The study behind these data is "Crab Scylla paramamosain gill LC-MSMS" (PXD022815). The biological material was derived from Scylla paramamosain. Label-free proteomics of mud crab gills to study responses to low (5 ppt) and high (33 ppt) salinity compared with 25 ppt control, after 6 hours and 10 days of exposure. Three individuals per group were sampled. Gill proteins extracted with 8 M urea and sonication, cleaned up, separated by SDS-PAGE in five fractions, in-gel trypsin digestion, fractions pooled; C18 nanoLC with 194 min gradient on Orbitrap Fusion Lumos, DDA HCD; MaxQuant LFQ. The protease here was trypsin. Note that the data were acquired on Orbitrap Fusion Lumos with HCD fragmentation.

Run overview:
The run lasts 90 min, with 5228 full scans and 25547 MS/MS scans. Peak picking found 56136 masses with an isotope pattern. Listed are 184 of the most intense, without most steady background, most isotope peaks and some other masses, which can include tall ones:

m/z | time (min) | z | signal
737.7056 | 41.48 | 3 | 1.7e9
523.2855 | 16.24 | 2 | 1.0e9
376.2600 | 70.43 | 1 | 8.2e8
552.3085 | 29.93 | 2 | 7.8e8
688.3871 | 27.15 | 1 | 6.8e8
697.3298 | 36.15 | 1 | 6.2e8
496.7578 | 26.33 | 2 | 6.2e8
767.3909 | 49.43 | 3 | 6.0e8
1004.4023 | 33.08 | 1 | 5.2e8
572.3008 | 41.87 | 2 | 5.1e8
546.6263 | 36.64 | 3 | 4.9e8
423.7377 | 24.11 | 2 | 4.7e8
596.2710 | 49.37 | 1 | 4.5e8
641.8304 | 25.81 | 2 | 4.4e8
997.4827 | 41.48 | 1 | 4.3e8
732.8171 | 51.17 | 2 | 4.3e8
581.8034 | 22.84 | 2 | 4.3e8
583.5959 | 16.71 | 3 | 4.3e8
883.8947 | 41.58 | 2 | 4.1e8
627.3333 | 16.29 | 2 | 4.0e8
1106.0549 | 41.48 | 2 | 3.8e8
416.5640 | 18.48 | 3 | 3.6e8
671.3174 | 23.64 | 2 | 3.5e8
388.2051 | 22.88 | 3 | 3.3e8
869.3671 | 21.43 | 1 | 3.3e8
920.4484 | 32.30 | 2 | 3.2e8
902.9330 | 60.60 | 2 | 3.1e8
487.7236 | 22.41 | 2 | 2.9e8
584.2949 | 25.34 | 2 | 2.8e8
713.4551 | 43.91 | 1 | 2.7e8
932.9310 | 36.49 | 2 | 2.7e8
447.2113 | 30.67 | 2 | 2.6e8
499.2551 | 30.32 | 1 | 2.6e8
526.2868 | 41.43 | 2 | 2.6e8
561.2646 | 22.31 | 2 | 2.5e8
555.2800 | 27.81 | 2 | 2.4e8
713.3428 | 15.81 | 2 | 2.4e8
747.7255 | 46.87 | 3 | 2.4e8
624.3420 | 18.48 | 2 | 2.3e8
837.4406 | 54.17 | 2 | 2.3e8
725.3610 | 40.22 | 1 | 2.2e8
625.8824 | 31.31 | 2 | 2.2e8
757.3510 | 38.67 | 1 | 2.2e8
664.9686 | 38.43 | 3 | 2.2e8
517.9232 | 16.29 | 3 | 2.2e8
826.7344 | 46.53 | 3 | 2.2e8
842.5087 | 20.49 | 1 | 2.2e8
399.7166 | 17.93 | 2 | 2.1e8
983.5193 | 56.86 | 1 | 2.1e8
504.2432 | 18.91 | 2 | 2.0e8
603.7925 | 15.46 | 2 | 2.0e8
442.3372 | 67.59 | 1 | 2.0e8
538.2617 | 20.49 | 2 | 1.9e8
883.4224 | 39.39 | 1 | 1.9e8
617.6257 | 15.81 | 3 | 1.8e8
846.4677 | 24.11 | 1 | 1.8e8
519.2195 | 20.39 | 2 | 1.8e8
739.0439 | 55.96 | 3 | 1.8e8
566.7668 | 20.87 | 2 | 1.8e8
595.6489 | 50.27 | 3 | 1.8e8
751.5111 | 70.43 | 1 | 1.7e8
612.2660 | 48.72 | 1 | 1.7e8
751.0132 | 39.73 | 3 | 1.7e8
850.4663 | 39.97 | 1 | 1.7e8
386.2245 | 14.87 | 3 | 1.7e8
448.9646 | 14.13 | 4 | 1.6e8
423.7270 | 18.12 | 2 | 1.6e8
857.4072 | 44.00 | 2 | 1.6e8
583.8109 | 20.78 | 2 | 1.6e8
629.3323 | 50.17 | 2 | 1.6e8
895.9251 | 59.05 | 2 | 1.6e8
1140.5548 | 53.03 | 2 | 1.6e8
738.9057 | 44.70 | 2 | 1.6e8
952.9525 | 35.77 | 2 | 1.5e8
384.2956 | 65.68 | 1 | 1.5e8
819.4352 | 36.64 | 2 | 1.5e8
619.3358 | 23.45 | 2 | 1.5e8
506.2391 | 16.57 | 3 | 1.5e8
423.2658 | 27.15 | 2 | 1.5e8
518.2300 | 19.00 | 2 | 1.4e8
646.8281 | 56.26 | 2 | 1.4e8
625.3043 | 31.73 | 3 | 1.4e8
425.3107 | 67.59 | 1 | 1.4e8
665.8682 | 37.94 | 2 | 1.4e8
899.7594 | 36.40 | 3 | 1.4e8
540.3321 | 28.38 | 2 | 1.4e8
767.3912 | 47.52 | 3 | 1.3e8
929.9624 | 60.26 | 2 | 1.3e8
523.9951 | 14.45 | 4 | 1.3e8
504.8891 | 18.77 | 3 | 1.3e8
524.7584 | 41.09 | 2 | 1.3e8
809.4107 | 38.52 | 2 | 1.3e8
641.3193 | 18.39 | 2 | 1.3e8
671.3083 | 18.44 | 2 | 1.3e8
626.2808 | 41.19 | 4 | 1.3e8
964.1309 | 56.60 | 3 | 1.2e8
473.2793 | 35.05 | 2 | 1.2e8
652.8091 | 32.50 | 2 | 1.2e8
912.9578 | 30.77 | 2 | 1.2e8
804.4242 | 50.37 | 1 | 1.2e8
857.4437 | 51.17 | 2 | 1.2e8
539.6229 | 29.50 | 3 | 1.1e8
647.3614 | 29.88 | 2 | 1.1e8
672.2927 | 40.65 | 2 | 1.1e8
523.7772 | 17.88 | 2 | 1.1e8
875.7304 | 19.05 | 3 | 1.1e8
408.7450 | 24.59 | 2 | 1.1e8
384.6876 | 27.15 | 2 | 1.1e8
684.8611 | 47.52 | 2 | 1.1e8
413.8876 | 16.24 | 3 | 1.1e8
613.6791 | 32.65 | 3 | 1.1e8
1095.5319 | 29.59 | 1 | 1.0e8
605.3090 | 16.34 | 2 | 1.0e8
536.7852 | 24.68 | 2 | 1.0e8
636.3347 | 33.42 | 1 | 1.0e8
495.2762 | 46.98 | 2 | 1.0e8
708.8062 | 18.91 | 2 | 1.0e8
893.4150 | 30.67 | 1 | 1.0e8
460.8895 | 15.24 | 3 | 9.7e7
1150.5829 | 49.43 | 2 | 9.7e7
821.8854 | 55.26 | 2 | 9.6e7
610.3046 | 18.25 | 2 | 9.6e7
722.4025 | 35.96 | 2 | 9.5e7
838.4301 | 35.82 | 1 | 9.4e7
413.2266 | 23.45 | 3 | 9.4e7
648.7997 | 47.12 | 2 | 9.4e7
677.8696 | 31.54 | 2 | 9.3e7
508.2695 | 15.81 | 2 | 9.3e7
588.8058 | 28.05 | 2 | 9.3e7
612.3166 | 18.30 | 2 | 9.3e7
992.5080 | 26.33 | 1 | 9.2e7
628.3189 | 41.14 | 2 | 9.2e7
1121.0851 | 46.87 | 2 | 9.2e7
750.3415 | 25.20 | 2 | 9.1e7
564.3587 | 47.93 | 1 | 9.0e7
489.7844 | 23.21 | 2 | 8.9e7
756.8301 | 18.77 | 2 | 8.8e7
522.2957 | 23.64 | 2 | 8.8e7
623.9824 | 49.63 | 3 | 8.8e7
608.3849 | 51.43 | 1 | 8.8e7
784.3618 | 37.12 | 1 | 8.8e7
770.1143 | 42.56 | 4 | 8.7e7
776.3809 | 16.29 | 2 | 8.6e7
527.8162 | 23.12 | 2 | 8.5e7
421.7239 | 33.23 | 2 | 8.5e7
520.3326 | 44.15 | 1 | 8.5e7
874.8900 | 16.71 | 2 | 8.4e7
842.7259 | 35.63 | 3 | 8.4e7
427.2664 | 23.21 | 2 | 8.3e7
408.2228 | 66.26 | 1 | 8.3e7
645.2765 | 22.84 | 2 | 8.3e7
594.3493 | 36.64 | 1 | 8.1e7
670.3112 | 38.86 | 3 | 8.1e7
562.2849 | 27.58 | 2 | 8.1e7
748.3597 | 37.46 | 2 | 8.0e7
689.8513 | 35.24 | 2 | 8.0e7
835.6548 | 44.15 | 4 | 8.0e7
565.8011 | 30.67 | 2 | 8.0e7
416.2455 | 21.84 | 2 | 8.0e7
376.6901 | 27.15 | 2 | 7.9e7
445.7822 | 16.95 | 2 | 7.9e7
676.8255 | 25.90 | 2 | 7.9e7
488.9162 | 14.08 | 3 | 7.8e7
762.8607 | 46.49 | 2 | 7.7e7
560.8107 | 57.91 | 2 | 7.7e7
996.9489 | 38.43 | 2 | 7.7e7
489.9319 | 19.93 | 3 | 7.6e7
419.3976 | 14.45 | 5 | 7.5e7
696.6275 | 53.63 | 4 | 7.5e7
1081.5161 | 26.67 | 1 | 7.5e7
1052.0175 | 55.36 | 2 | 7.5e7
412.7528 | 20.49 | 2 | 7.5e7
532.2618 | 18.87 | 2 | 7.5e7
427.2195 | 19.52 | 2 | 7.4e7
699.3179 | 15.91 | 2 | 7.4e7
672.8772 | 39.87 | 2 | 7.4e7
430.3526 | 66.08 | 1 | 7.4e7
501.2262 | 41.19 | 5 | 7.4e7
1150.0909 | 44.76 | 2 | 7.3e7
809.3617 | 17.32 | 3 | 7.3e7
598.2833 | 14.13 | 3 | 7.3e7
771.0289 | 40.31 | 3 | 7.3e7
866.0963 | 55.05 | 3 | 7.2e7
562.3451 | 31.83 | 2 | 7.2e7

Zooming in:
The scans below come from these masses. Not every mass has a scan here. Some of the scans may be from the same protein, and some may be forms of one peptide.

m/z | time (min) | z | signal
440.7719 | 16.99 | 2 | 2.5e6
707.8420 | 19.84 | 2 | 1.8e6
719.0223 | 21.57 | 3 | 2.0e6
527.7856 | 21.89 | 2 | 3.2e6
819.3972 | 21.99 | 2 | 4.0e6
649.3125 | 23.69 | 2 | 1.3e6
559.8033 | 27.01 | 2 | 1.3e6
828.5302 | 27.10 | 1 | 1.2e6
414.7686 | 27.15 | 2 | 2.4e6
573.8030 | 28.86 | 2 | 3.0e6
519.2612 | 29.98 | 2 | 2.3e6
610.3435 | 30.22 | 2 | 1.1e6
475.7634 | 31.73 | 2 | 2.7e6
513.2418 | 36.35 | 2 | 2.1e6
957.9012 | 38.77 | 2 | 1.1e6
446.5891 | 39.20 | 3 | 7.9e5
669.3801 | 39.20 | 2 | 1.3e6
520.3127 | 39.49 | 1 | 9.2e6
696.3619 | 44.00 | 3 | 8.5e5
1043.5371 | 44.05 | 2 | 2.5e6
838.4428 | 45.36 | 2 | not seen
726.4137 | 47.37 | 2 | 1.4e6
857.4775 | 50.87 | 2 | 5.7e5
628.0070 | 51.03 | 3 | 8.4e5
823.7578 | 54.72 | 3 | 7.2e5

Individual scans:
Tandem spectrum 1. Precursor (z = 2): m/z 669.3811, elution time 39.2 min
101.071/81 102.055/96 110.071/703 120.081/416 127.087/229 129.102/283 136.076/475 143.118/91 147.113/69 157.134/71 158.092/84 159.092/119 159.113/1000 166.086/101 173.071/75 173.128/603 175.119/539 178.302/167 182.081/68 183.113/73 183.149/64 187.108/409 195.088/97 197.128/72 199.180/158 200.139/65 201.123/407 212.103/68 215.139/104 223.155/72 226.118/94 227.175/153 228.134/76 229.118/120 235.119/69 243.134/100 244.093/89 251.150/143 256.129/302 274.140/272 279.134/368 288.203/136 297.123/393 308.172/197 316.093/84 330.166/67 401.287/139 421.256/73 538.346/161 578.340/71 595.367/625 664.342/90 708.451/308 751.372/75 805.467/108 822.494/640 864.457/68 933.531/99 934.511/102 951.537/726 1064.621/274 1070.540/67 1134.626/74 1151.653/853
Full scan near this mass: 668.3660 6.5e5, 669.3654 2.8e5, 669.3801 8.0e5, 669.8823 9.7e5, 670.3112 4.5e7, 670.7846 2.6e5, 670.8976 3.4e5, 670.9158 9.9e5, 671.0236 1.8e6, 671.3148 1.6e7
Ion assignments: 175.12 -> y1 +R; 288.20 -> y2 +I; 401.29 -> y3 +L; 538.35 -> y4 +H; 595.37 -> y5 +G; 708.45 -> y6 +L; 822.49 -> y7 +N; 951.54 -> y8 +E; 1064.62 -> y9 +L; 1151.65 -> y10 +S; 187.11 -> b2 +SV; 274.14 -> b3 +S; 158.09 -> y1-NH3; 578.34 -> y5-NH3; 805.47 -> y7-NH3; 933.53 -> y8-H2O; 934.51 -> y8-NH3; 1134.63 -> y10-NH3; 256.13 -> b3-H2O; 159.11 -> a2; 173.13 -> internal-SL-CO; 183.11 -> internal-SL-H2O; 195.09 -> internal-GH; 199.18 -> internal-LI-CO; 200.14 -> internal-NL-CO; 201.12 -> internal-SL; 215.14 -> internal-LE-CO; 223.16 -> internal-HL-CO; 227.18 -> internal-LI; 228.13 -> internal-NL; 243.13 -> internal-LE; 244.09 -> internal-EN; 251.15 -> internal-HL; 308.17 -> internal-LGH; 330.17 -> internal-SLE; 421.26 -> internal-LGHL; 102.06 -> imm. E; 110.07 -> imm. H
Sequence: SVSLENLGHLIR (99%)

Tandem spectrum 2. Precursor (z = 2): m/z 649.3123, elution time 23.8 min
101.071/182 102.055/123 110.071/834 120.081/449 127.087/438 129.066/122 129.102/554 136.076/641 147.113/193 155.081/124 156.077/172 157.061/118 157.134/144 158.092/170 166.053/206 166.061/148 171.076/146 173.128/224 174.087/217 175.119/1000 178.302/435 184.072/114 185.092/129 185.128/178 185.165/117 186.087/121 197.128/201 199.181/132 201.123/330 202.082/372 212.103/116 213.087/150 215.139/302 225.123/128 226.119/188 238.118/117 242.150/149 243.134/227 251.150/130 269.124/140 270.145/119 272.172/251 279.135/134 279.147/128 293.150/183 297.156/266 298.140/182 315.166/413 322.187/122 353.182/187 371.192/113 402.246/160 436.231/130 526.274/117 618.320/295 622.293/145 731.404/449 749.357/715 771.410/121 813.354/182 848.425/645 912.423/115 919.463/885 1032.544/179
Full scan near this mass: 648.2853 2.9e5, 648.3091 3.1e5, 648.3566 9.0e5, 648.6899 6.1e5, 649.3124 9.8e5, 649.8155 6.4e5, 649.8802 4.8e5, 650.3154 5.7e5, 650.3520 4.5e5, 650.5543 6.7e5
Ion assignments: 175.12 -> y1 +R; 322.19 -> y2 +F; 436.23 -> y3 +N; 813.35 -> y6 +TM(ox)E; 912.42 -> y7 +V; 202.08 -> b2 +NS; 315.17 -> b3 +L; 158.09 -> y1-NH3; 749.36 -> y6-CH4SO; 848.43 -> y7-CH4SO; 919.46 -> y8-CH4SO; 1032.54 -> y9-CH4SO; 184.07 -> b2-H2O; 297.16 -> b3-H2O; 298.14 -> b3-NH3; 174.09 -> a2; 102.06 -> imm. E; 120.08 -> imm. F
Sequence: NSLAVTM(ox)ENFR (99%)

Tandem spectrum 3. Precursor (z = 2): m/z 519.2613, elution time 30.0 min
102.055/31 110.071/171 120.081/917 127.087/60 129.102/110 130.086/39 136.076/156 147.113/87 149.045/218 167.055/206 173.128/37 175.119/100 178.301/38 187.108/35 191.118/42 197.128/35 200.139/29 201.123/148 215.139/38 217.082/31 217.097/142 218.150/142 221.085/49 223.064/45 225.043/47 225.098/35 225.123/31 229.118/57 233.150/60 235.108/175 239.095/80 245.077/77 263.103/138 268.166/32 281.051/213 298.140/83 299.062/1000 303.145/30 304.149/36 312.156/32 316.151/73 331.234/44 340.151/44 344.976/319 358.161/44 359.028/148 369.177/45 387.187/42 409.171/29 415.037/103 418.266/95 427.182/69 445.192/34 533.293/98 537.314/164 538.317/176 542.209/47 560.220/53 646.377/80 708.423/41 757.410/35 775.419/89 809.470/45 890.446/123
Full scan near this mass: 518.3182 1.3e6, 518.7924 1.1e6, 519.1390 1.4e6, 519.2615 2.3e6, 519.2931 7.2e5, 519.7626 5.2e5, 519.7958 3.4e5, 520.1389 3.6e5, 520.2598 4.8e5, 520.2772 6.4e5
Ion assignments: 147.11 -> y1 +K; 218.15 -> y2 +A; 331.23 -> y3 +I; 418.27 -> y4 +S; 533.29 -> y5 +D; 646.38 -> y6 +L; 775.42 -> y7 +E; 890.45 -> y8 +D; 263.10 -> b2 +FD; 129.10 -> y1-H2O; 130.09 -> y1-NH3; 200.14 -> y2-H2O; 201.12 -> y2-NH3; 757.41 -> y7-H2O; 235.11 -> a2; 298.14 -> internal-LDS-H2O; 316.15 -> internal-LDS; 340.15 -> internal-DEL-H2O; 358.16 -> internal-DEL; 387.19 -> internal-DSIA; 445.19 -> internal-ELDS; 102.06 -> imm. E; 120.08 -> imm. F
Sequence: FDELDSIAK (99%)

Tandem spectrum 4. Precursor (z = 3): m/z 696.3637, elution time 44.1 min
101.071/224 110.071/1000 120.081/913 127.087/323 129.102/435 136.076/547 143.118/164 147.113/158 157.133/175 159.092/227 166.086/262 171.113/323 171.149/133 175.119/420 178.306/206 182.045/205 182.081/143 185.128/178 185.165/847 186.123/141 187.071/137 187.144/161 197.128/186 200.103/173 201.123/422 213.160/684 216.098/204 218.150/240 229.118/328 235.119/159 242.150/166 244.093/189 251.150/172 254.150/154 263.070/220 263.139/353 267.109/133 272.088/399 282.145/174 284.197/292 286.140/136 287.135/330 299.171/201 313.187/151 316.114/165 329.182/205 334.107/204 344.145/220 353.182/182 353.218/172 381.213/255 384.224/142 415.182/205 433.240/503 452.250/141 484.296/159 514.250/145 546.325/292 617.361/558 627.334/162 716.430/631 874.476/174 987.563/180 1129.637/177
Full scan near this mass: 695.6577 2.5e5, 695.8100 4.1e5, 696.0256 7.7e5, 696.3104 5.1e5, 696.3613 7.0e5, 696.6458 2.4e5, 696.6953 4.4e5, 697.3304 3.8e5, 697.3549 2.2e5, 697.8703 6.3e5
Ion assignments: 147.11 -> y1 +K; 218.15 -> y2 +A; 433.24 -> y4 +SQ; 546.33 -> y5 +L; 617.36 -> y6 +A; 716.43 -> y7 +V; 213.16 -> b2 +LV; 627.33 -> b6; 129.10 -> y1-H2O; 201.12 -> y2-NH3; 329.18 -> y3-NH3; 185.17 -> a2; 284.20 -> internal-VAL; 286.14 -> internal-DAV; 287.14 -> internal-SQA; 316.11 -> internal-EDA; 344.15 -> internal-VED; 415.18 -> internal-VEDA; 101.07 -> imm. Q
Sequence: LVVEDAVNDDNSVVALSQAK at M+1 (90%)

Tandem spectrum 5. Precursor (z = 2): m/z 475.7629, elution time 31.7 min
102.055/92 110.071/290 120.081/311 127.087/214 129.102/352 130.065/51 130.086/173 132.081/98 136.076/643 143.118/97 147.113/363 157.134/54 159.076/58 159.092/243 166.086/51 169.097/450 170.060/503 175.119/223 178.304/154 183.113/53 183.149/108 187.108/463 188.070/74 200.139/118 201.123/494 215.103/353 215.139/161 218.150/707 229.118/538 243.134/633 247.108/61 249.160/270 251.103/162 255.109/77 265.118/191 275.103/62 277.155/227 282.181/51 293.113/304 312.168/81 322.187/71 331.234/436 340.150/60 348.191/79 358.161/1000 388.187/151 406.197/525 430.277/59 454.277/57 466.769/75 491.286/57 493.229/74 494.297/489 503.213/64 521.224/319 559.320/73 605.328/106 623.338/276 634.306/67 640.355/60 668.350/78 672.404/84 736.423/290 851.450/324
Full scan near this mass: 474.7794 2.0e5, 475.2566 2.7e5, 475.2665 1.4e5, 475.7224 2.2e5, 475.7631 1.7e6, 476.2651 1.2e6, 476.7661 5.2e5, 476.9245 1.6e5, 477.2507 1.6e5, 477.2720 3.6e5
Ion assignments: 147.11 -> y1 +K; 218.15 -> y2 +A; 331.23 -> y3 +L; 494.30 -> y4 +Y; 623.34 -> y5 +E; 736.42 -> y6 +L; 851.45 -> y7 +D; 215.10 -> b2 +VD; 129.10 -> y1-H2O; 130.09 -> y1-NH3; 200.14 -> y2-H2O; 201.12 -> y2-NH3; 605.33 -> y5-H2O; 187.11 -> a2; 340.15 -> internal-DLE-H2O; 348.19 -> internal-YLA; 358.16 -> internal-DLE; 388.19 -> internal-LEY-H2O; 406.20 -> internal-LEY; 521.22 -> internal-DLEY; 102.06 -> imm. E; 136.08 -> imm. Y
Sequence: VDLEYLAK (99%)

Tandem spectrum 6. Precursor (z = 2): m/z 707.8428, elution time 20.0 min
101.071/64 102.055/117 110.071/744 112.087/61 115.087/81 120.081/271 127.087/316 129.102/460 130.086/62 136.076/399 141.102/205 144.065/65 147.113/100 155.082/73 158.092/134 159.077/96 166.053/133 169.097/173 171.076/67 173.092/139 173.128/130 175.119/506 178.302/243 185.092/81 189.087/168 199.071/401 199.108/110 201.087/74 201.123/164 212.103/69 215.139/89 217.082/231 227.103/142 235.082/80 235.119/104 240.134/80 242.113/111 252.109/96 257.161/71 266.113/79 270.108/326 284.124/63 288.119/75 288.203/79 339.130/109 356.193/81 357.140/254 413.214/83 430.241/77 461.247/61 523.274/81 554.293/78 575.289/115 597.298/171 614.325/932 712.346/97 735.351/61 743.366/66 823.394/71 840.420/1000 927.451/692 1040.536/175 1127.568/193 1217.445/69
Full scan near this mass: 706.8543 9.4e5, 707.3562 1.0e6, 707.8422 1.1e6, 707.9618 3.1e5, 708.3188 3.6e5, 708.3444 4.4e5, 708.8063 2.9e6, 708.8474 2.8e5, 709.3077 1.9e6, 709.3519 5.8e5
Ion assignments: 175.12 -> y1 +R; 430.24 -> y4 +GPT; 614.33 -> y6 +PS; 743.37 -> y7 +E; 840.42 -> y8 +P; 927.45 -> y9 +S; 1040.54 -> y10 +L; 1127.57 -> y11 +S; 217.08 -> b2 +DT; 288.12 -> b3 +A; 158.09 -> y1-NH3; 356.19 -> y3-NH3; 413.21 -> y4-NH3; 597.30 -> y6-NH3; 823.39 -> y8-NH3; 199.07 -> b2-H2O; 270.11 -> b3-H2O; 357.14 -> b4-H2O; 189.09 -> a2; 127.09 -> internal-GP-CO; 155.08 -> internal-GP; 159.08 -> internal-AS; 173.09 -> internal-TA; 173.13 -> internal-SL-CO; 185.09 -> internal-SP; 199.11 -> internal-PT; 201.12 -> internal-SL; 227.10 -> internal-PE; 242.11 -> internal-PSG; 102.06 -> imm. E; 112.09 -> imm. R-NH3
Sequence: DTASLSPEPSGPTR (99%)

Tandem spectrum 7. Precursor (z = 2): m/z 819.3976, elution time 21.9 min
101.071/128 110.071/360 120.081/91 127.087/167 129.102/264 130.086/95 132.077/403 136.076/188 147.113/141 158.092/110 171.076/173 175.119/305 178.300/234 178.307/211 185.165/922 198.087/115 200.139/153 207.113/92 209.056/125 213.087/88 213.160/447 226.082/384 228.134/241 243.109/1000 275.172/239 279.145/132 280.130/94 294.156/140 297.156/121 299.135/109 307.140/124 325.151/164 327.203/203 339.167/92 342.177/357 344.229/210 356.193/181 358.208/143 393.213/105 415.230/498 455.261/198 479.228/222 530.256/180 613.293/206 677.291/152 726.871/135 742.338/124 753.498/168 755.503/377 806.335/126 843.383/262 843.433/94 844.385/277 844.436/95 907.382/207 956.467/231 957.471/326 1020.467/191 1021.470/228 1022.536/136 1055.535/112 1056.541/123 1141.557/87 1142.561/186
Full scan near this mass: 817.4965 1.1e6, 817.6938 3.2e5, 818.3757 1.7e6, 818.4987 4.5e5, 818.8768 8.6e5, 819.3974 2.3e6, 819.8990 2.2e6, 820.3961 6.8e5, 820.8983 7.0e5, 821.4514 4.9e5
Ion assignments: 147.11 -> y1 +K; 275.17 -> y3 +GA; 479.23 -> y5 +GM(ox); 213.16 -> b2 +VI; 327.20 -> b3 +N; 455.26 -> b4 +Q; 129.10 -> y1-H2O; 130.09 -> y1-NH3; 200.14 -> y2-H2O; 358.21 -> y4-CH4SO; 415.23 -> y5-CH4SO; 530.26 -> y6-CH4SO; 677.29 -> y7-CH4SO; 806.34 -> y8-CH4SO; 907.38 -> y9-CH4SO; 1020.47 -> y10-CH4SO; 1141.56 -> b10-H2O; 185.17 -> a2; 101.07 -> imm. Q; 1021.47 -> y10-CH4SO+i
Sequence: VINQVLTEM(ox)DGM(ox)GAK (90%)

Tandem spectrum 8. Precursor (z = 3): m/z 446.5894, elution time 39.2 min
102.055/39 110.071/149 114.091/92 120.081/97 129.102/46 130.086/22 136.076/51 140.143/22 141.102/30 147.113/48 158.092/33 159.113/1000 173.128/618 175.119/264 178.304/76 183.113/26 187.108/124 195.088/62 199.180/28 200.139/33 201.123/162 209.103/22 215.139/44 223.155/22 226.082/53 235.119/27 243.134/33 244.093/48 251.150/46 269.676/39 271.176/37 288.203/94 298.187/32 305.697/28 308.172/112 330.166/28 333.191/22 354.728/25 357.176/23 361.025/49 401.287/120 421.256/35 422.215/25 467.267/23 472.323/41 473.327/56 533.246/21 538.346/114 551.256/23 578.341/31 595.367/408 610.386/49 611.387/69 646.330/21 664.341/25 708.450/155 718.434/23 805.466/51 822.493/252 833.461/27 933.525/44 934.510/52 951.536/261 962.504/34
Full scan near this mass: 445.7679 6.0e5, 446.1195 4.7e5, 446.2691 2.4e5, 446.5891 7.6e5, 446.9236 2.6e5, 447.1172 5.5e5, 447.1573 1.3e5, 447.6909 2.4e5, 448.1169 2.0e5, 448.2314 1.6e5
The same neutral mass as scan 1, in a different charge state and at about the same time. Recurring here: scan 1's y1, y2, y3, y4, y5, y6, y7 and y8.
Ion assignments: 175.12 -> y1 +R; 288.20 -> y2 +I; 401.29 -> y3 +L; 538.35 -> y4 +H; 269.68 -> y4²⁺; 595.37 -> y5 +G; 298.19 -> y5²⁺; 708.45 -> y6 +L; 354.73 -> y6²⁺; 822.49 -> y7 +N; 951.54 -> y8 +E; 187.11 -> b2 +SV; 158.09 -> y1-NH3; 271.18 -> y2-NH3; 578.34 -> y5-NH3; 805.47 -> y7-NH3; 933.53 -> y8-H2O; 934.51 -> y8-NH3; 467.27 -> y8-H2O²⁺; 159.11 -> a2; 173.13 -> internal-SL-CO; 183.11 -> internal-SL-H2O; 195.09 -> internal-GH; 201.12 -> internal-SL; 215.14 -> internal-LE-CO; 223.16 -> internal-HL-CO; 226.08 -> internal-EN-H2O; 243.13 -> internal-LE; 244.09 -> internal-EN; 251.15 -> internal-HL; 308.17 -> internal-LGH; 330.17 -> internal-SLE; 357.18 -> internal-LEN; 421.26 -> internal-LGHL; 422.22 -> internal-NLGH; 102.06 -> imm. E; 110.07 -> imm. H
Sequence: SVSLENLGHLIR (99%)

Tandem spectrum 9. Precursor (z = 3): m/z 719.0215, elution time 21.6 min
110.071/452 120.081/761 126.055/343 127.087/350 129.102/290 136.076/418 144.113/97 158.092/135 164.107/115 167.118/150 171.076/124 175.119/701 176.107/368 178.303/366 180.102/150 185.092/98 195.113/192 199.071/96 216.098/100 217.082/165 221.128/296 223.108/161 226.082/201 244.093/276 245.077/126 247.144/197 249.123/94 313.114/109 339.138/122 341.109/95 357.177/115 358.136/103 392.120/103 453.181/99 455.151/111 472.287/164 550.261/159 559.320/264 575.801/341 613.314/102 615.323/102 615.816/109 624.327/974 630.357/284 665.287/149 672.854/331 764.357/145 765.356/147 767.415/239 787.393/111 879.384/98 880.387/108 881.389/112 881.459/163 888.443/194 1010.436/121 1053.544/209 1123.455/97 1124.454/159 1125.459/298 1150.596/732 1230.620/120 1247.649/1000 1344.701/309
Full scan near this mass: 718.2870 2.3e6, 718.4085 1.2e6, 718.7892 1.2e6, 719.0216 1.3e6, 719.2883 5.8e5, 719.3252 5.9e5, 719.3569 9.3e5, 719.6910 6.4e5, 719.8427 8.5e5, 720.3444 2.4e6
Ion assignments: 175.12 -> y1 +R; 472.29 -> y4 +PSI; 559.32 -> y5 +S; 630.36 -> y6 +A; 767.42 -> y7 +H; 881.46 -> y8 +N; 1053.54 -> y10 +TA; 1150.60 -> y11 +P; 575.80 -> y11²⁺; 1247.65 -> y12 +P; 624.33 -> y12²⁺; 1344.70 -> y13 +P; 672.85 -> y13²⁺; 358.14 -> b4; 158.09 -> y1-NH3; 1230.62 -> y12-NH3; 615.32 -> y12-H2O²⁺; 615.82 -> y12-NH3²⁺; 341.11 -> b4-NH3; 455.15 -> b5-NH3; 167.12 -> internal-PP-CO; 185.09 -> internal-SP; 195.11 -> internal-PP; 216.10 -> internal-NE-CO; 226.08 -> internal-NE-H2O; 244.09 -> internal-NE; 357.18 -> internal-NEL; 110.07 -> imm. H
Sequence: GGNENELPPPPTANHASPSIR (98%)

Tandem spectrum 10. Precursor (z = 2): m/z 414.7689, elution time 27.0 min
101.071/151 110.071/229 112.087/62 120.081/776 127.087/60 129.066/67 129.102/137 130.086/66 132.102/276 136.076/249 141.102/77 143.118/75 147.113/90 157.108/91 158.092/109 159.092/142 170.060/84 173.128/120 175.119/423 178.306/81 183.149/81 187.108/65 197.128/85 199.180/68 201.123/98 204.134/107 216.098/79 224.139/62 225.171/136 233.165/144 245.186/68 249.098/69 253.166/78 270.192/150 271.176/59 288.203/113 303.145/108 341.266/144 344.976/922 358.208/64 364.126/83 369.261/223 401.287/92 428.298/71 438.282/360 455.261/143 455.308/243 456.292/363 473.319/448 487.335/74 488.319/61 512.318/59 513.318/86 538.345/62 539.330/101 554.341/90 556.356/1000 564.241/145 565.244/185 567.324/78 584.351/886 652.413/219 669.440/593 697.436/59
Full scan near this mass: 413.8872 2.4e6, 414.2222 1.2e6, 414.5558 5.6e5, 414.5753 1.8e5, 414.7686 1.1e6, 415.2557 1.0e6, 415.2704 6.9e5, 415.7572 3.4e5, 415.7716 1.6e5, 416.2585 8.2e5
Ion assignments: 132.10 -> y1 +L; 245.19 -> y2 +L; 270.19 -> b2 +RI; 369.26 -> b3 +V; 456.29 -> b4 +S; 584.35 -> b5 +Q; 697.44 -> b6 +L; 253.17 -> b2-NH3; 438.28 -> b4-H2O; 567.32 -> b5-NH3; 341.27 -> a3; 428.30 -> a4; 556.36 -> a5; 669.44 -> a6; 101.07 -> imm. Q; 112.09 -> imm. R-NH3
Sequence: RIVSQLL (95%)

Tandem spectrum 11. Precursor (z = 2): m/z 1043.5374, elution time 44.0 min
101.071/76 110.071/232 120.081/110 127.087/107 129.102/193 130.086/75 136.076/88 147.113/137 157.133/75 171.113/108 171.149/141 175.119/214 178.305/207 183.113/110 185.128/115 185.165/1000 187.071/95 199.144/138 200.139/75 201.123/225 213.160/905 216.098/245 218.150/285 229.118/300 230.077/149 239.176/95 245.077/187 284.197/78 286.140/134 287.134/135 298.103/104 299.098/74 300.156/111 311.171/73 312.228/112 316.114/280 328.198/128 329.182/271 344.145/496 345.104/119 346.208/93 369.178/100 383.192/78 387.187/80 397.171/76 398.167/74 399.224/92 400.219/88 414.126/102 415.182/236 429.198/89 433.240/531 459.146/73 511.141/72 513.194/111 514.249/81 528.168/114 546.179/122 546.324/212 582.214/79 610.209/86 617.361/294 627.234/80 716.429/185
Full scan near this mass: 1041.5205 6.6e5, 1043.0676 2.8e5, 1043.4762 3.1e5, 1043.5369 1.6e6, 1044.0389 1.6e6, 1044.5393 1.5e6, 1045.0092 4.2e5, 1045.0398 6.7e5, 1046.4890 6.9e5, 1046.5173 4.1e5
Ion assignments: 147.11 -> y1 +K; 218.15 -> y2 +A; 346.21 -> y3 +Q; 433.24 -> y4 +S; 546.32 -> y5 +L; 617.36 -> y6 +A; 716.43 -> y7 +V; 213.16 -> b2 +LV; 312.23 -> b3 +V; 129.10 -> y1-H2O; 130.09 -> y1-NH3; 200.14 -> y2-H2O; 201.12 -> y2-NH3; 328.20 -> y3-H2O; 329.18 -> y3-NH3; 185.17 -> a2; 284.20 -> internal-VAL; 286.14 -> internal-DAV; 287.13 -> internal-SQA; 298.10 -> internal-EDA-H2O; 316.11 -> internal-EDA; 344.15 -> internal-VED; 345.10 -> internal-NDD; 400.22 -> internal-NSVV; 415.18 -> internal-VEDA; 459.15 -> internal-NDDN; 101.07 -> imm. Q
Sequence: LVVEDAVNDDNSVVALSQAK (90%)

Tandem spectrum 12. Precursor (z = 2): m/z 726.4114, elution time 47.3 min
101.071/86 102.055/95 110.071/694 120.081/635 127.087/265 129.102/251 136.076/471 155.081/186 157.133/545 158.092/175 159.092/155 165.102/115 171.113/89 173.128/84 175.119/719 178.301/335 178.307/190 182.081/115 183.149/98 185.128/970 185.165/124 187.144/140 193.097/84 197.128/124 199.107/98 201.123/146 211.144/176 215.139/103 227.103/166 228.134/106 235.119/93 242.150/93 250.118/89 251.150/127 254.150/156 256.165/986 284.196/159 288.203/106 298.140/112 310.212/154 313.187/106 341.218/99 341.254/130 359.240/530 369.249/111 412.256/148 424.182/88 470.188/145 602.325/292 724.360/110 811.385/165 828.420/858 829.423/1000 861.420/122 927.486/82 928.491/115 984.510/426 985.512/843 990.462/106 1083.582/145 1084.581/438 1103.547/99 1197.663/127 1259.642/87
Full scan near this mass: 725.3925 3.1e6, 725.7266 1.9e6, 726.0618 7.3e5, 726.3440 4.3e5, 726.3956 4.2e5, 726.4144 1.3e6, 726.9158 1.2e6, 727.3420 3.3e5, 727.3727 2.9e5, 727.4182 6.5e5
Ion assignments: 175.12 -> y1 +R; 288.20 -> y2 +L; 359.24 -> y3 +A; 602.33 -> y6 +AGD; 828.42 -> y8 +PE; 927.49 -> y9 +V; 984.51 -> y10 +G; 1083.58 -> y11 +V; 185.13 -> b2 +AL; 256.17 -> b3 +A; 369.25 -> b4 +L; 158.09 -> y1-NH3; 157.13 -> a2; 341.25 -> a4; 254.15 -> internal-GVP; 284.20 -> internal-ALV; 298.14 -> internal-PEA; 341.22 -> internal-ALVG; 470.19 -> internal-PEAGD; 102.06 -> imm. E
Sequence: ALALVGVPEAGDALR (99%)

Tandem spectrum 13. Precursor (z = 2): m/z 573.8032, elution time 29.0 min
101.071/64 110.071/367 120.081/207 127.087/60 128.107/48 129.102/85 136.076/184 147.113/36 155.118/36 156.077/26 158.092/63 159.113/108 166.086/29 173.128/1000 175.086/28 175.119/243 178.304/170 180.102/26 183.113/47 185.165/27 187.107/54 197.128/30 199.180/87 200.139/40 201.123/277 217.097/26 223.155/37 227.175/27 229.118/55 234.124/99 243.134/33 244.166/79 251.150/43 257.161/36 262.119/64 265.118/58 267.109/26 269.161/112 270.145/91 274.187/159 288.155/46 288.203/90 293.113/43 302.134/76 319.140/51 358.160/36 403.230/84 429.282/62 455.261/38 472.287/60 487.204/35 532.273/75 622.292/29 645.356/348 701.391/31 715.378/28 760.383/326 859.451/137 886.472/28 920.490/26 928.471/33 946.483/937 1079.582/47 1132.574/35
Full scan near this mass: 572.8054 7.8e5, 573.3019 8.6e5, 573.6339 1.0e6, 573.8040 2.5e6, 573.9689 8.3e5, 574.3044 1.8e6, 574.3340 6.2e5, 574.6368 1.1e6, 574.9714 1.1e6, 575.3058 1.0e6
Ion assignments: 175.12 -> y1 +R; 274.19 -> y2 +V; 403.23 -> y3 +E; 532.27 -> y4 +E; 645.36 -> y5 +L; 760.38 -> y6 +D; 859.45 -> y7 +V; 946.48 -> y8 +S; 201.12 -> b2 +TV; 288.16 -> b3 +S; 158.09 -> y1-NH3; 257.16 -> y2-NH3; 928.47 -> y8-H2O; 183.11 -> b2-H2O; 270.15 -> b3-H2O; 173.13 -> a2; 159.11 -> internal-VS-CO; 187.11 -> internal-VS; 229.12 -> internal-DL; 243.13 -> internal-LE; 302.13 -> internal-SVD; 358.16 -> internal-DLE; 487.20 -> internal-DLEE
Sequence: TVSVDLEEVR (99%)

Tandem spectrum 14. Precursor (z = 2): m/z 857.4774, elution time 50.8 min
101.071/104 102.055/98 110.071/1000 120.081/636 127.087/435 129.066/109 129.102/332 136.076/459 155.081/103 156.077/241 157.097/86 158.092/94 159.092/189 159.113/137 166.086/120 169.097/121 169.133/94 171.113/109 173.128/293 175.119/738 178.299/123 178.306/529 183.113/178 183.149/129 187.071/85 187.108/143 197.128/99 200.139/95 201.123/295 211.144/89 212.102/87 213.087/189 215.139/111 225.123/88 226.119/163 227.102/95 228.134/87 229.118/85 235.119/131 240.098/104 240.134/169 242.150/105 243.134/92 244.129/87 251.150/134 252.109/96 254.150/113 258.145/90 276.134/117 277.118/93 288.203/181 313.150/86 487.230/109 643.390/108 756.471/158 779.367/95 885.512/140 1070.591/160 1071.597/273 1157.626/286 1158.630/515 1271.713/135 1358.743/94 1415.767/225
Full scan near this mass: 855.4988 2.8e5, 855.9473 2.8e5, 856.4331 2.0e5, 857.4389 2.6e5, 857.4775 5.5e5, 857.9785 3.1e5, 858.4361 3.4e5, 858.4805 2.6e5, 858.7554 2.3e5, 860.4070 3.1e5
Ion assignments: 175.12 -> y1 +R; 288.20 -> y2 +L; 643.39 -> y5 +QQV; 756.47 -> y6 +L; 885.51 -> y7 +E; 1070.59 -> y9 +GQ; 1157.63 -> y10 +S; 201.12 -> b2 +LS; 158.09 -> y1-NH3; 183.11 -> b2-H2O; 173.13 -> a2; 226.12 -> internal-SVG-H2O; 240.13 -> internal-GSL-H2O; 244.13 -> internal-SVG; 258.15 -> internal-GSL; 101.07 -> imm. Q; 102.06 -> imm. E
Sequence: LSVGSLSGQELQQVLR (98%)

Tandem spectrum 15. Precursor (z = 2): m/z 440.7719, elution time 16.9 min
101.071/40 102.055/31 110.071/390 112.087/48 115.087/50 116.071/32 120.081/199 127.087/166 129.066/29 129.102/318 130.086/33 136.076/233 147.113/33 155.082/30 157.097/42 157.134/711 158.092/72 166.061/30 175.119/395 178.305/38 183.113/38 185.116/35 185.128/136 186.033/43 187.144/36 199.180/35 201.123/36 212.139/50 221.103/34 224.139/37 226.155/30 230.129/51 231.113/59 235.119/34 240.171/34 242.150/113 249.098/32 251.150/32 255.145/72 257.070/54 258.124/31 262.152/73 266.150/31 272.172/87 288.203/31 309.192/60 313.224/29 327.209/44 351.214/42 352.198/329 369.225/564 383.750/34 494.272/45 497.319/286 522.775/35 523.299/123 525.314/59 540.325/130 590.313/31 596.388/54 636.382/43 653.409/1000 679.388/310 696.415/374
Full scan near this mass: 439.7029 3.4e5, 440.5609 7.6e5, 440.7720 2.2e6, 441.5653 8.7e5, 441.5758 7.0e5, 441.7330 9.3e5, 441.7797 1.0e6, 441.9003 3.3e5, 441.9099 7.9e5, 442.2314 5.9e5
Ion assignments: 175.12 -> y1 +R; 272.17 -> y2 +P; 369.23 -> y3 +P; 540.33 -> y4 +K(carb); 696.42 -> y6 +GV; 185.13 -> b2 +AI; 242.15 -> b3 +G; 158.09 -> y1-NH3; 255.15 -> y2-NH3; 351.21 -> y3-H2O; 352.20 -> y3-NH3; 523.30 -> y4-NH3; 262.15 -> y4-NH3²⁺; 679.39 -> y6-NH3; 224.14 -> b3-H2O; 157.13 -> a2; 129.10 -> internal-GV-CO; 157.10 -> internal-GV; 112.09 -> imm. R-NH3
Sequence: AIGVK(carb)PPR (65%); alternatively (carb)-AIGVKPPR (25%)
The peaks do not settle the modification site.

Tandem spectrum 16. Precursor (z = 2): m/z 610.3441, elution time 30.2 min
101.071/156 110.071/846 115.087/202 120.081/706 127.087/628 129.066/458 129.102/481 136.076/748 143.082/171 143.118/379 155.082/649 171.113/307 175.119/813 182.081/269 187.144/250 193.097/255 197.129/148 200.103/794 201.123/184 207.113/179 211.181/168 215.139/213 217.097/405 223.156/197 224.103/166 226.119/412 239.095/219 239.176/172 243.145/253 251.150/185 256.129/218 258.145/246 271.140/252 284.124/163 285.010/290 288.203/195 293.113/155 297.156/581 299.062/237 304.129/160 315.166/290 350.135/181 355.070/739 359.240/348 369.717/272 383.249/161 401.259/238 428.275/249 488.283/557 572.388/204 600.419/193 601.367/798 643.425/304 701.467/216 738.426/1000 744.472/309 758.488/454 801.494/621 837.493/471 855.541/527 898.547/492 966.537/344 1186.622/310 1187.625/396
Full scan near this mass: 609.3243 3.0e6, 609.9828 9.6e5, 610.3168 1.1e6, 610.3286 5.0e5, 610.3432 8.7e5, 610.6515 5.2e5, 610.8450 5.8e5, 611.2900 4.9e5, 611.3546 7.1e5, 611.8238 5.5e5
Ion assignments: 175.12 -> y1 +R; 288.20 -> y2 +I; 572.39 -> y4 +LK(carb); 643.43 -> y5 +A; 744.47 -> y6 +T; 801.49 -> y7 +G; 898.55 -> y8 +P; 217.10 -> b2-H2O; 304.13 -> b3-H2O; 207.11 -> a2; 120.08 -> imm. F
Sequence: FSSPGTALK(carb)IR (90%)

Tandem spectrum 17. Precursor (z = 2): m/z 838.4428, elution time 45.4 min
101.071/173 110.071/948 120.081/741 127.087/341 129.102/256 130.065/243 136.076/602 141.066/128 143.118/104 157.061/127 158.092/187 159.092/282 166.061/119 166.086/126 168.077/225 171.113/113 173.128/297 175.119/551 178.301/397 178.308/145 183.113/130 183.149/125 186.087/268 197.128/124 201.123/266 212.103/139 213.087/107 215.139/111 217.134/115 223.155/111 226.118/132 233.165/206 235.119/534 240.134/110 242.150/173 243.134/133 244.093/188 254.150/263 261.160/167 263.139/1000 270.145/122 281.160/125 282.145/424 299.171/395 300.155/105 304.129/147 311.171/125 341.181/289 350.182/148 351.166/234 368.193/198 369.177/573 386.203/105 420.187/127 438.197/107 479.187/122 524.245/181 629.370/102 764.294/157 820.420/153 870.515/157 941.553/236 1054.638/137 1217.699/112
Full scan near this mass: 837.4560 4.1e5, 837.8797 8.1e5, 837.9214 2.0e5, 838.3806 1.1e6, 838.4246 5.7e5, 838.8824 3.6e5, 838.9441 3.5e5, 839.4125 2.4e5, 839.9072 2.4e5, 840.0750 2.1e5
Ion assignments: 175.12 -> y1 +R; 629.37 -> y5; 870.52 -> y7 +LQ; 941.55 -> y8 +A; 1054.64 -> y9 +L; 1217.70 -> y10 +Y; 158.09 -> y1-NH3; 141.07 -> b2-H2O; 101.07 -> imm. Q; 136.08 -> imm. Y
Sequence: GTQGDYLALQLVQNR (90%)

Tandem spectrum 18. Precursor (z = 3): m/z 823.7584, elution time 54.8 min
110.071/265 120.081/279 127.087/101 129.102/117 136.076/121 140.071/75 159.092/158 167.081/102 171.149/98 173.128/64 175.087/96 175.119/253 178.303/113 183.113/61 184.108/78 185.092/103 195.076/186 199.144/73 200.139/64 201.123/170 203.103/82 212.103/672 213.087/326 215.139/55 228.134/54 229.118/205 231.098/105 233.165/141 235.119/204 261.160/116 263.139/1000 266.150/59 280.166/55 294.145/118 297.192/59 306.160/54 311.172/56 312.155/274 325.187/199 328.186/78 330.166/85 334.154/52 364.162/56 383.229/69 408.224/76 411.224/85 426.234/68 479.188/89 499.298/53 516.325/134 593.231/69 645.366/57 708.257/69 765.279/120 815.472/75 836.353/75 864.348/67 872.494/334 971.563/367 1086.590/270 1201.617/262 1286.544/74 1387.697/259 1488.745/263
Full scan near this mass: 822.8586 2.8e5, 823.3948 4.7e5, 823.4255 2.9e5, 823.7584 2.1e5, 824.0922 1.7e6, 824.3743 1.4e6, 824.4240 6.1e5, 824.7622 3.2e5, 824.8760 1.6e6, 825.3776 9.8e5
Ion assignments: 175.12 -> y1 +R; 516.33 -> y4 +NVK; 645.37 -> y5 +E; 815.47 -> y7 +GL; 872.49 -> y8 +G; 971.56 -> y9 +V; 1086.59 -> y10 +D; 1201.62 -> y11 +D; 1387.70 -> y12 +W; 1488.75 -> y13 +T; 231.10 -> b2 +ET; 330.17 -> b3 +V; 499.30 -> y4-NH3; 213.09 -> b2-H2O; 312.16 -> b3-H2O; 411.22 -> b4-H2O; 203.10 -> a2; 228.13 -> internal-GGL; 311.17 -> internal-VPN; 325.19 -> internal-PNI; 328.19 -> internal-VVE; 426.23 -> internal-PNIT; 159.09 -> imm. W
Sequence: ETVVEVPNITWDDVGGLENVKR (99%)

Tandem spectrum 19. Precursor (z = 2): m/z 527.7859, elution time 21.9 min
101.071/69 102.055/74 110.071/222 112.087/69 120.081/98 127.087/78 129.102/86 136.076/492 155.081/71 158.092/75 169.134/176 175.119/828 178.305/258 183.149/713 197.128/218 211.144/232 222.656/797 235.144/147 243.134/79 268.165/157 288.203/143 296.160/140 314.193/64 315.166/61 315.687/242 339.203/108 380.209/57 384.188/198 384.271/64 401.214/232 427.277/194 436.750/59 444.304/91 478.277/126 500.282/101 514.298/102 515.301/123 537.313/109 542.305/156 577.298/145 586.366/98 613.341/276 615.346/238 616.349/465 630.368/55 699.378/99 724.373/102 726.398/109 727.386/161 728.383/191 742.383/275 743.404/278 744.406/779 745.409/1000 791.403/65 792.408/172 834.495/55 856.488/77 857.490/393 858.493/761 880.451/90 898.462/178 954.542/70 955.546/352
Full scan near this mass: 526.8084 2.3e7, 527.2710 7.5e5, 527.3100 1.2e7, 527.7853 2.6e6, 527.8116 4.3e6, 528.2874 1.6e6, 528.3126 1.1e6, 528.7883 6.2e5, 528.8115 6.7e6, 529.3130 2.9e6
Ion assignments: 175.12 -> y1 +R; 444.30 -> y3 +IR; 630.37 -> y5 +AD; 315.69 -> y5²⁺; 380.21 -> y6²⁺ +E; 436.75 -> y7²⁺ +I; 296.16 -> b3 +(pyro)-QAI; 880.45 -> b8; 158.09 -> y1-NH3; 314.19 -> y2-NH3; 427.28 -> y3-NH3; 542.31 -> y4-NH3; 613.34 -> y5-NH3; 742.38 -> y6-NH3; 155.08 -> a2; 268.17 -> a3; 101.07 -> imm. Q; 102.06 -> imm. E; 112.09 -> imm. R-NH3
Sequence: (pyro)-QAIEADIRR (99%)
Looks chimeric with: VPIQTLPER, charge 2, m/z 526.81; its peaks: 197.13 -> b2; 401.21 -> y3; 514.30 -> y4; 615.35 -> y5; 743.40 -> y6; 856.49 -> y7

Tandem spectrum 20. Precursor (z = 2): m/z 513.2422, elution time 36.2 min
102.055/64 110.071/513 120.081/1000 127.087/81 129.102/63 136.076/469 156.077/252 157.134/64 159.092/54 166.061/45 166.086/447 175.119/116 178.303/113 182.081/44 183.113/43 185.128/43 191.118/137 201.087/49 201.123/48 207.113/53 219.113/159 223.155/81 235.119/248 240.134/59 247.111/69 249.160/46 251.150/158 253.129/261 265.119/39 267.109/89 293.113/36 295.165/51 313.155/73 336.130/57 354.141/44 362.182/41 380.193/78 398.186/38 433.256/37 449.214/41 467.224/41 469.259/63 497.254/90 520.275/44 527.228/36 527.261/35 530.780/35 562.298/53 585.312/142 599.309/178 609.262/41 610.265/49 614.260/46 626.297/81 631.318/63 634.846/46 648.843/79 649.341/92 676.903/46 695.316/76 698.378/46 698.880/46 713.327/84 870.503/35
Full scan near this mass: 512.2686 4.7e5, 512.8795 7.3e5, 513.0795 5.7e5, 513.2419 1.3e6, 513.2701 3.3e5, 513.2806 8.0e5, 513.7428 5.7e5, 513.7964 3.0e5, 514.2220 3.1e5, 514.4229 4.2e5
Ion assignments: 166.09 -> y1 +F; 313.16 -> y2 +F; 247.11 -> b2 +VM(ox); 497.25 -> b4 +LH; 626.30 -> b5 +E; 713.33 -> b6 +S; 183.11 -> b2-CH4SO; 433.26 -> b4-CH4SO; 562.30 -> b5-CH4SO; 695.32 -> b6-H2O; 469.26 -> a4; 336.13 -> internal-HES-H2O; 354.14 -> internal-HES; 362.18 -> internal-LHE-H2O; 380.19 -> internal-LHE; 398.19 -> internal-M(ox)LH; 467.22 -> internal-LHES; 527.23 -> internal-M(ox)LHE; 102.06 -> imm. E; 110.07 -> imm. H; 120.08 -> imm. F
Sequence: VM(ox)LHESFF (99%)

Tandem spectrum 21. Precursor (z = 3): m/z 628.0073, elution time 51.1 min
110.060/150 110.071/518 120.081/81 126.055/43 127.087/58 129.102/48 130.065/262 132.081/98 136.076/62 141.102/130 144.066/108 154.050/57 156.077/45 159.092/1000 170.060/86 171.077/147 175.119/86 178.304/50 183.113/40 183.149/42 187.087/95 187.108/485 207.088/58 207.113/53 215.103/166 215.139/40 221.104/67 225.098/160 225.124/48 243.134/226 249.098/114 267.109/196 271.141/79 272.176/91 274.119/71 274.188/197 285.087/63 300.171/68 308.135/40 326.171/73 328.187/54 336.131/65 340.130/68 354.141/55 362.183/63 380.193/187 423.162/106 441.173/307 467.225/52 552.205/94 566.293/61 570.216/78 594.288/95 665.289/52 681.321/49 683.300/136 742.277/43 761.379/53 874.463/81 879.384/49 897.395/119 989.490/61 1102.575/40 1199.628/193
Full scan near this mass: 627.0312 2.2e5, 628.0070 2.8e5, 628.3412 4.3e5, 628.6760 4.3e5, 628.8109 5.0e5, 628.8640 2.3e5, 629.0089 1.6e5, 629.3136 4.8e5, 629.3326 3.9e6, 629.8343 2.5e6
Ion assignments: 175.12 -> y1 +R; 274.19 -> y2 +V; 761.38 -> y6; 874.46 -> y7 +I; 989.49 -> y8 +D; 1102.58 -> y9 +L; 1199.63 -> y10 +P; 300.17 -> b2 +LW; 272.18 -> a2; 271.14 -> internal-VGN; 326.17 -> internal-PLD; 159.09 -> imm. W
Sequence: LWVGNLPLDIKEDDVR (99%)

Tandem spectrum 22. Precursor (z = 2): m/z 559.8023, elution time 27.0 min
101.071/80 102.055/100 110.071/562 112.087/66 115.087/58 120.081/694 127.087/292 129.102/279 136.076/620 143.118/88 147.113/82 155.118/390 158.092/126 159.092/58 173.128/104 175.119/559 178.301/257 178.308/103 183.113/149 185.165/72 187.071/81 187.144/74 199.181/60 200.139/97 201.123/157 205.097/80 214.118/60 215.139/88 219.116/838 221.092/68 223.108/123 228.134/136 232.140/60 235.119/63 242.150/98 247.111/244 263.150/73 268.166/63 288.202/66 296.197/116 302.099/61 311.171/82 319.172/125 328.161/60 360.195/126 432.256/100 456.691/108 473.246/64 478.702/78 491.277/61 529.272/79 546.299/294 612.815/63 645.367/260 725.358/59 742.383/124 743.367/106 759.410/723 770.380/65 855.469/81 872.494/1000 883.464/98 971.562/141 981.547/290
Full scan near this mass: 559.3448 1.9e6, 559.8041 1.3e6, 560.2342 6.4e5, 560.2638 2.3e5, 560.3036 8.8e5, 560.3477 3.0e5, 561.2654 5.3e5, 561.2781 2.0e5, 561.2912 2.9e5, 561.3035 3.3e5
Ion assignments: 175.12 -> y1 +R; 319.17 -> y3 +GS; 432.26 -> y4 +L; 546.30 -> y5 +N; 645.37 -> y6 +V; 759.41 -> y7 +N; 872.49 -> y8 +L; 971.56 -> y9 +V; 247.11 -> b2 +M(ox)V; 360.20 -> b3 +L; 158.09 -> y1-NH3; 529.27 -> y5-NH3; 742.38 -> y7-NH3; 855.47 -> y8-NH3; 183.11 -> b2-CH4SO; 296.20 -> b3-CH4SO; 219.12 -> a2; 200.14 -> internal-LN-CO; 214.12 -> internal-NV; 228.13 -> internal-LN; 328.16 -> internal-NVN; 112.09 -> imm. R-NH3
Sequence: M(ox)VLNVNLGSR (99%)

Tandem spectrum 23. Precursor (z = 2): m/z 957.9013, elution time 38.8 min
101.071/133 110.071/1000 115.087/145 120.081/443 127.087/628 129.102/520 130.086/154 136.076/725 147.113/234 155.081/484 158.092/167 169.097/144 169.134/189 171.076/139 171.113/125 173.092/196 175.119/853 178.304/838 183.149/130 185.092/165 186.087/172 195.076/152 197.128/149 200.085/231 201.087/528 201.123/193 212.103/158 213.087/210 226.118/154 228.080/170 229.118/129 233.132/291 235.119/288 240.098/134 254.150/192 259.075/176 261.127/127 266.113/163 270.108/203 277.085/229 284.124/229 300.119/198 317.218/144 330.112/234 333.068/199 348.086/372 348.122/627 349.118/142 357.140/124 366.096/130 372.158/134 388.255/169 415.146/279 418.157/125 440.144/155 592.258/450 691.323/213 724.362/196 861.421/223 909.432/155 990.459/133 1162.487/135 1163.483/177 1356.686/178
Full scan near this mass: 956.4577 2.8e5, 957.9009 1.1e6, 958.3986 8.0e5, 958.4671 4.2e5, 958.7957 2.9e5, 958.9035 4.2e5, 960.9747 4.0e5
Ion assignments: 175.12 -> y1 +R; 909.43 -> y7; 155.08 -> b2 +GP; 212.10 -> b3 +G; 158.09 -> y1-NH3; 127.09 -> a2; 270.11 -> internal-PGD; 418.16 -> internal-DTSN; 120.08 -> imm. F; 136.08 -> imm. Y
Sequence: GPGDTSNFDDYEEEALR (90%)

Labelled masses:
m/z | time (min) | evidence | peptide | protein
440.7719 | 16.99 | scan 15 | AIGVK(carb)PPR (site uncertain) | vesicle-fusing ATPase (A0AAW0TRK6)
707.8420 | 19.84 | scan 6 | DTASLSPEPSGPTR | cAMP-dependent protein kinase (A0AAW0SZ47)
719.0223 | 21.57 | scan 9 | GGNENELPPPPTANHASPSIR | Glycerol kinase 5 (A0AAW0SY08)
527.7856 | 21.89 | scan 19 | (pyro)-QAIEADIRR | vesicle-fusing ATPase (A0AAW0TRK6)
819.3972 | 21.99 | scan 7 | VINQVLTEM(ox)DGM(ox)GAK | vesicle-fusing ATPase (A0AAW0TRK6)
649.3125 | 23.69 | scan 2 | NSLAVTM(ox)ENFR | vesicle-fusing ATPase (A0AAW0TRK6)
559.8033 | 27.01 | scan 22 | M(ox)VLNVNLGSR | Neurexin-4 (A0AAW0TBY5)
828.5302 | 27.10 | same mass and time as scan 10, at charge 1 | RIVSQLL | vesicle-fusing ATPase (A0AAW0TRK6)
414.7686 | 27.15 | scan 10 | RIVSQLL | vesicle-fusing ATPase (A0AAW0TRK6)
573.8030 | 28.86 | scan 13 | TVSVDLEEVR | Alpha-2-macroglobulin-like (A0AAW0UMV8)
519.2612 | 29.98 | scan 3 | FDELDSIAK | vesicle-fusing ATPase (A0AAW0TRK6)
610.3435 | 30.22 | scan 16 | FSSPGTALK(carb)IR | Glycerol kinase 5 (A0AAW0SY08)
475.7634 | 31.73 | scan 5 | VDLEYLAK | vesicle-fusing ATPase (A0AAW0TRK6)
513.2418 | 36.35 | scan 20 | VM(ox)LHESFF | Alpha-2-macroglobulin-like (A0AAW0UMV8)
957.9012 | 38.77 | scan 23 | GPGDTSNFDDYEEEALR | cAMP-dependent protein kinase (A0AAW0SZ47)
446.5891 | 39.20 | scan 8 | SVSLENLGHLIR | Alpha-2-macroglobulin-like (A0AAW0UMV8)
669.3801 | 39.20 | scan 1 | SVSLENLGHLIR | Alpha-2-macroglobulin-like (A0AAW0UMV8)
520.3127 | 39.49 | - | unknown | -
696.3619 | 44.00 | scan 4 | LVVEDAVNDDNSVVALSQAK at M+1 | vesicle-fusing ATPase (A0AAW0TRK6)
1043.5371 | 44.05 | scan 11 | LVVEDAVNDDNSVVALSQAK | vesicle-fusing ATPase (A0AAW0TRK6)
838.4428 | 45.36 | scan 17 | GTQGDYLALQLVQNR | Neurexin-4 (A0AAW0TBY5)
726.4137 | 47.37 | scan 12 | ALALVGVPEAGDALR | Alpha-2-macroglobulin-like (A0AAW0UMV8)
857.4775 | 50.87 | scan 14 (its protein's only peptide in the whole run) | LSVGSLSGQELQQVLR | HMG box domain-containing protein (A0AAW0SX15) (rests on one peptide)
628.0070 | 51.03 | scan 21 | LWVGNLPLDIKEDDVR | Glycerol kinase 5 (A0AAW0SY08)
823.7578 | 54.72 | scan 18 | ETVVEVPNITWDDVGGLENVKR | vesicle-fusing ATPase (A0AAW0TRK6)

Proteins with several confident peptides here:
- Scans 1, 8, 12, 13 and 20: 4 peptides of Alpha-2-macroglobulin-like (O3P69_001001, A0AAW0UMV8). These scans cover residues 120-129, 418-425, 949-960 and 1140-1154 of its 1447 residues.
- Scans 2, 3, 4, 5, 7, 10, 11, 15, 18 and 19: 9 peptides of vesicle-fusing ATPase (O3P69_012984, A0AAW0TRK6). These scans cover residues 61-80, 267-274, 358-364, 478-488, 501-522, 611-619, 635-649, 705-712 and 736-744 of its 834 residues.
- Scans 6 and 23: 2 peptides of cAMP-dependent protein kinase (O3P69_016588, A0AAW0SZ47). These scans cover residues 106-119 and 443-459 of its 473 residues.
- Scans 9, 16 and 21: 3 peptides of Glycerol kinase 5 (O3P69_016676, A0AAW0SY08). These scans cover residues 838-853, 905-915 and 1235-1255 of its 1321 residues.
- Scans 17 and 22: 2 peptides of Neurexin-4 (O3P69_012153, A0AAW0TBY5). These scans cover residues 211-235 of its 1265 residues.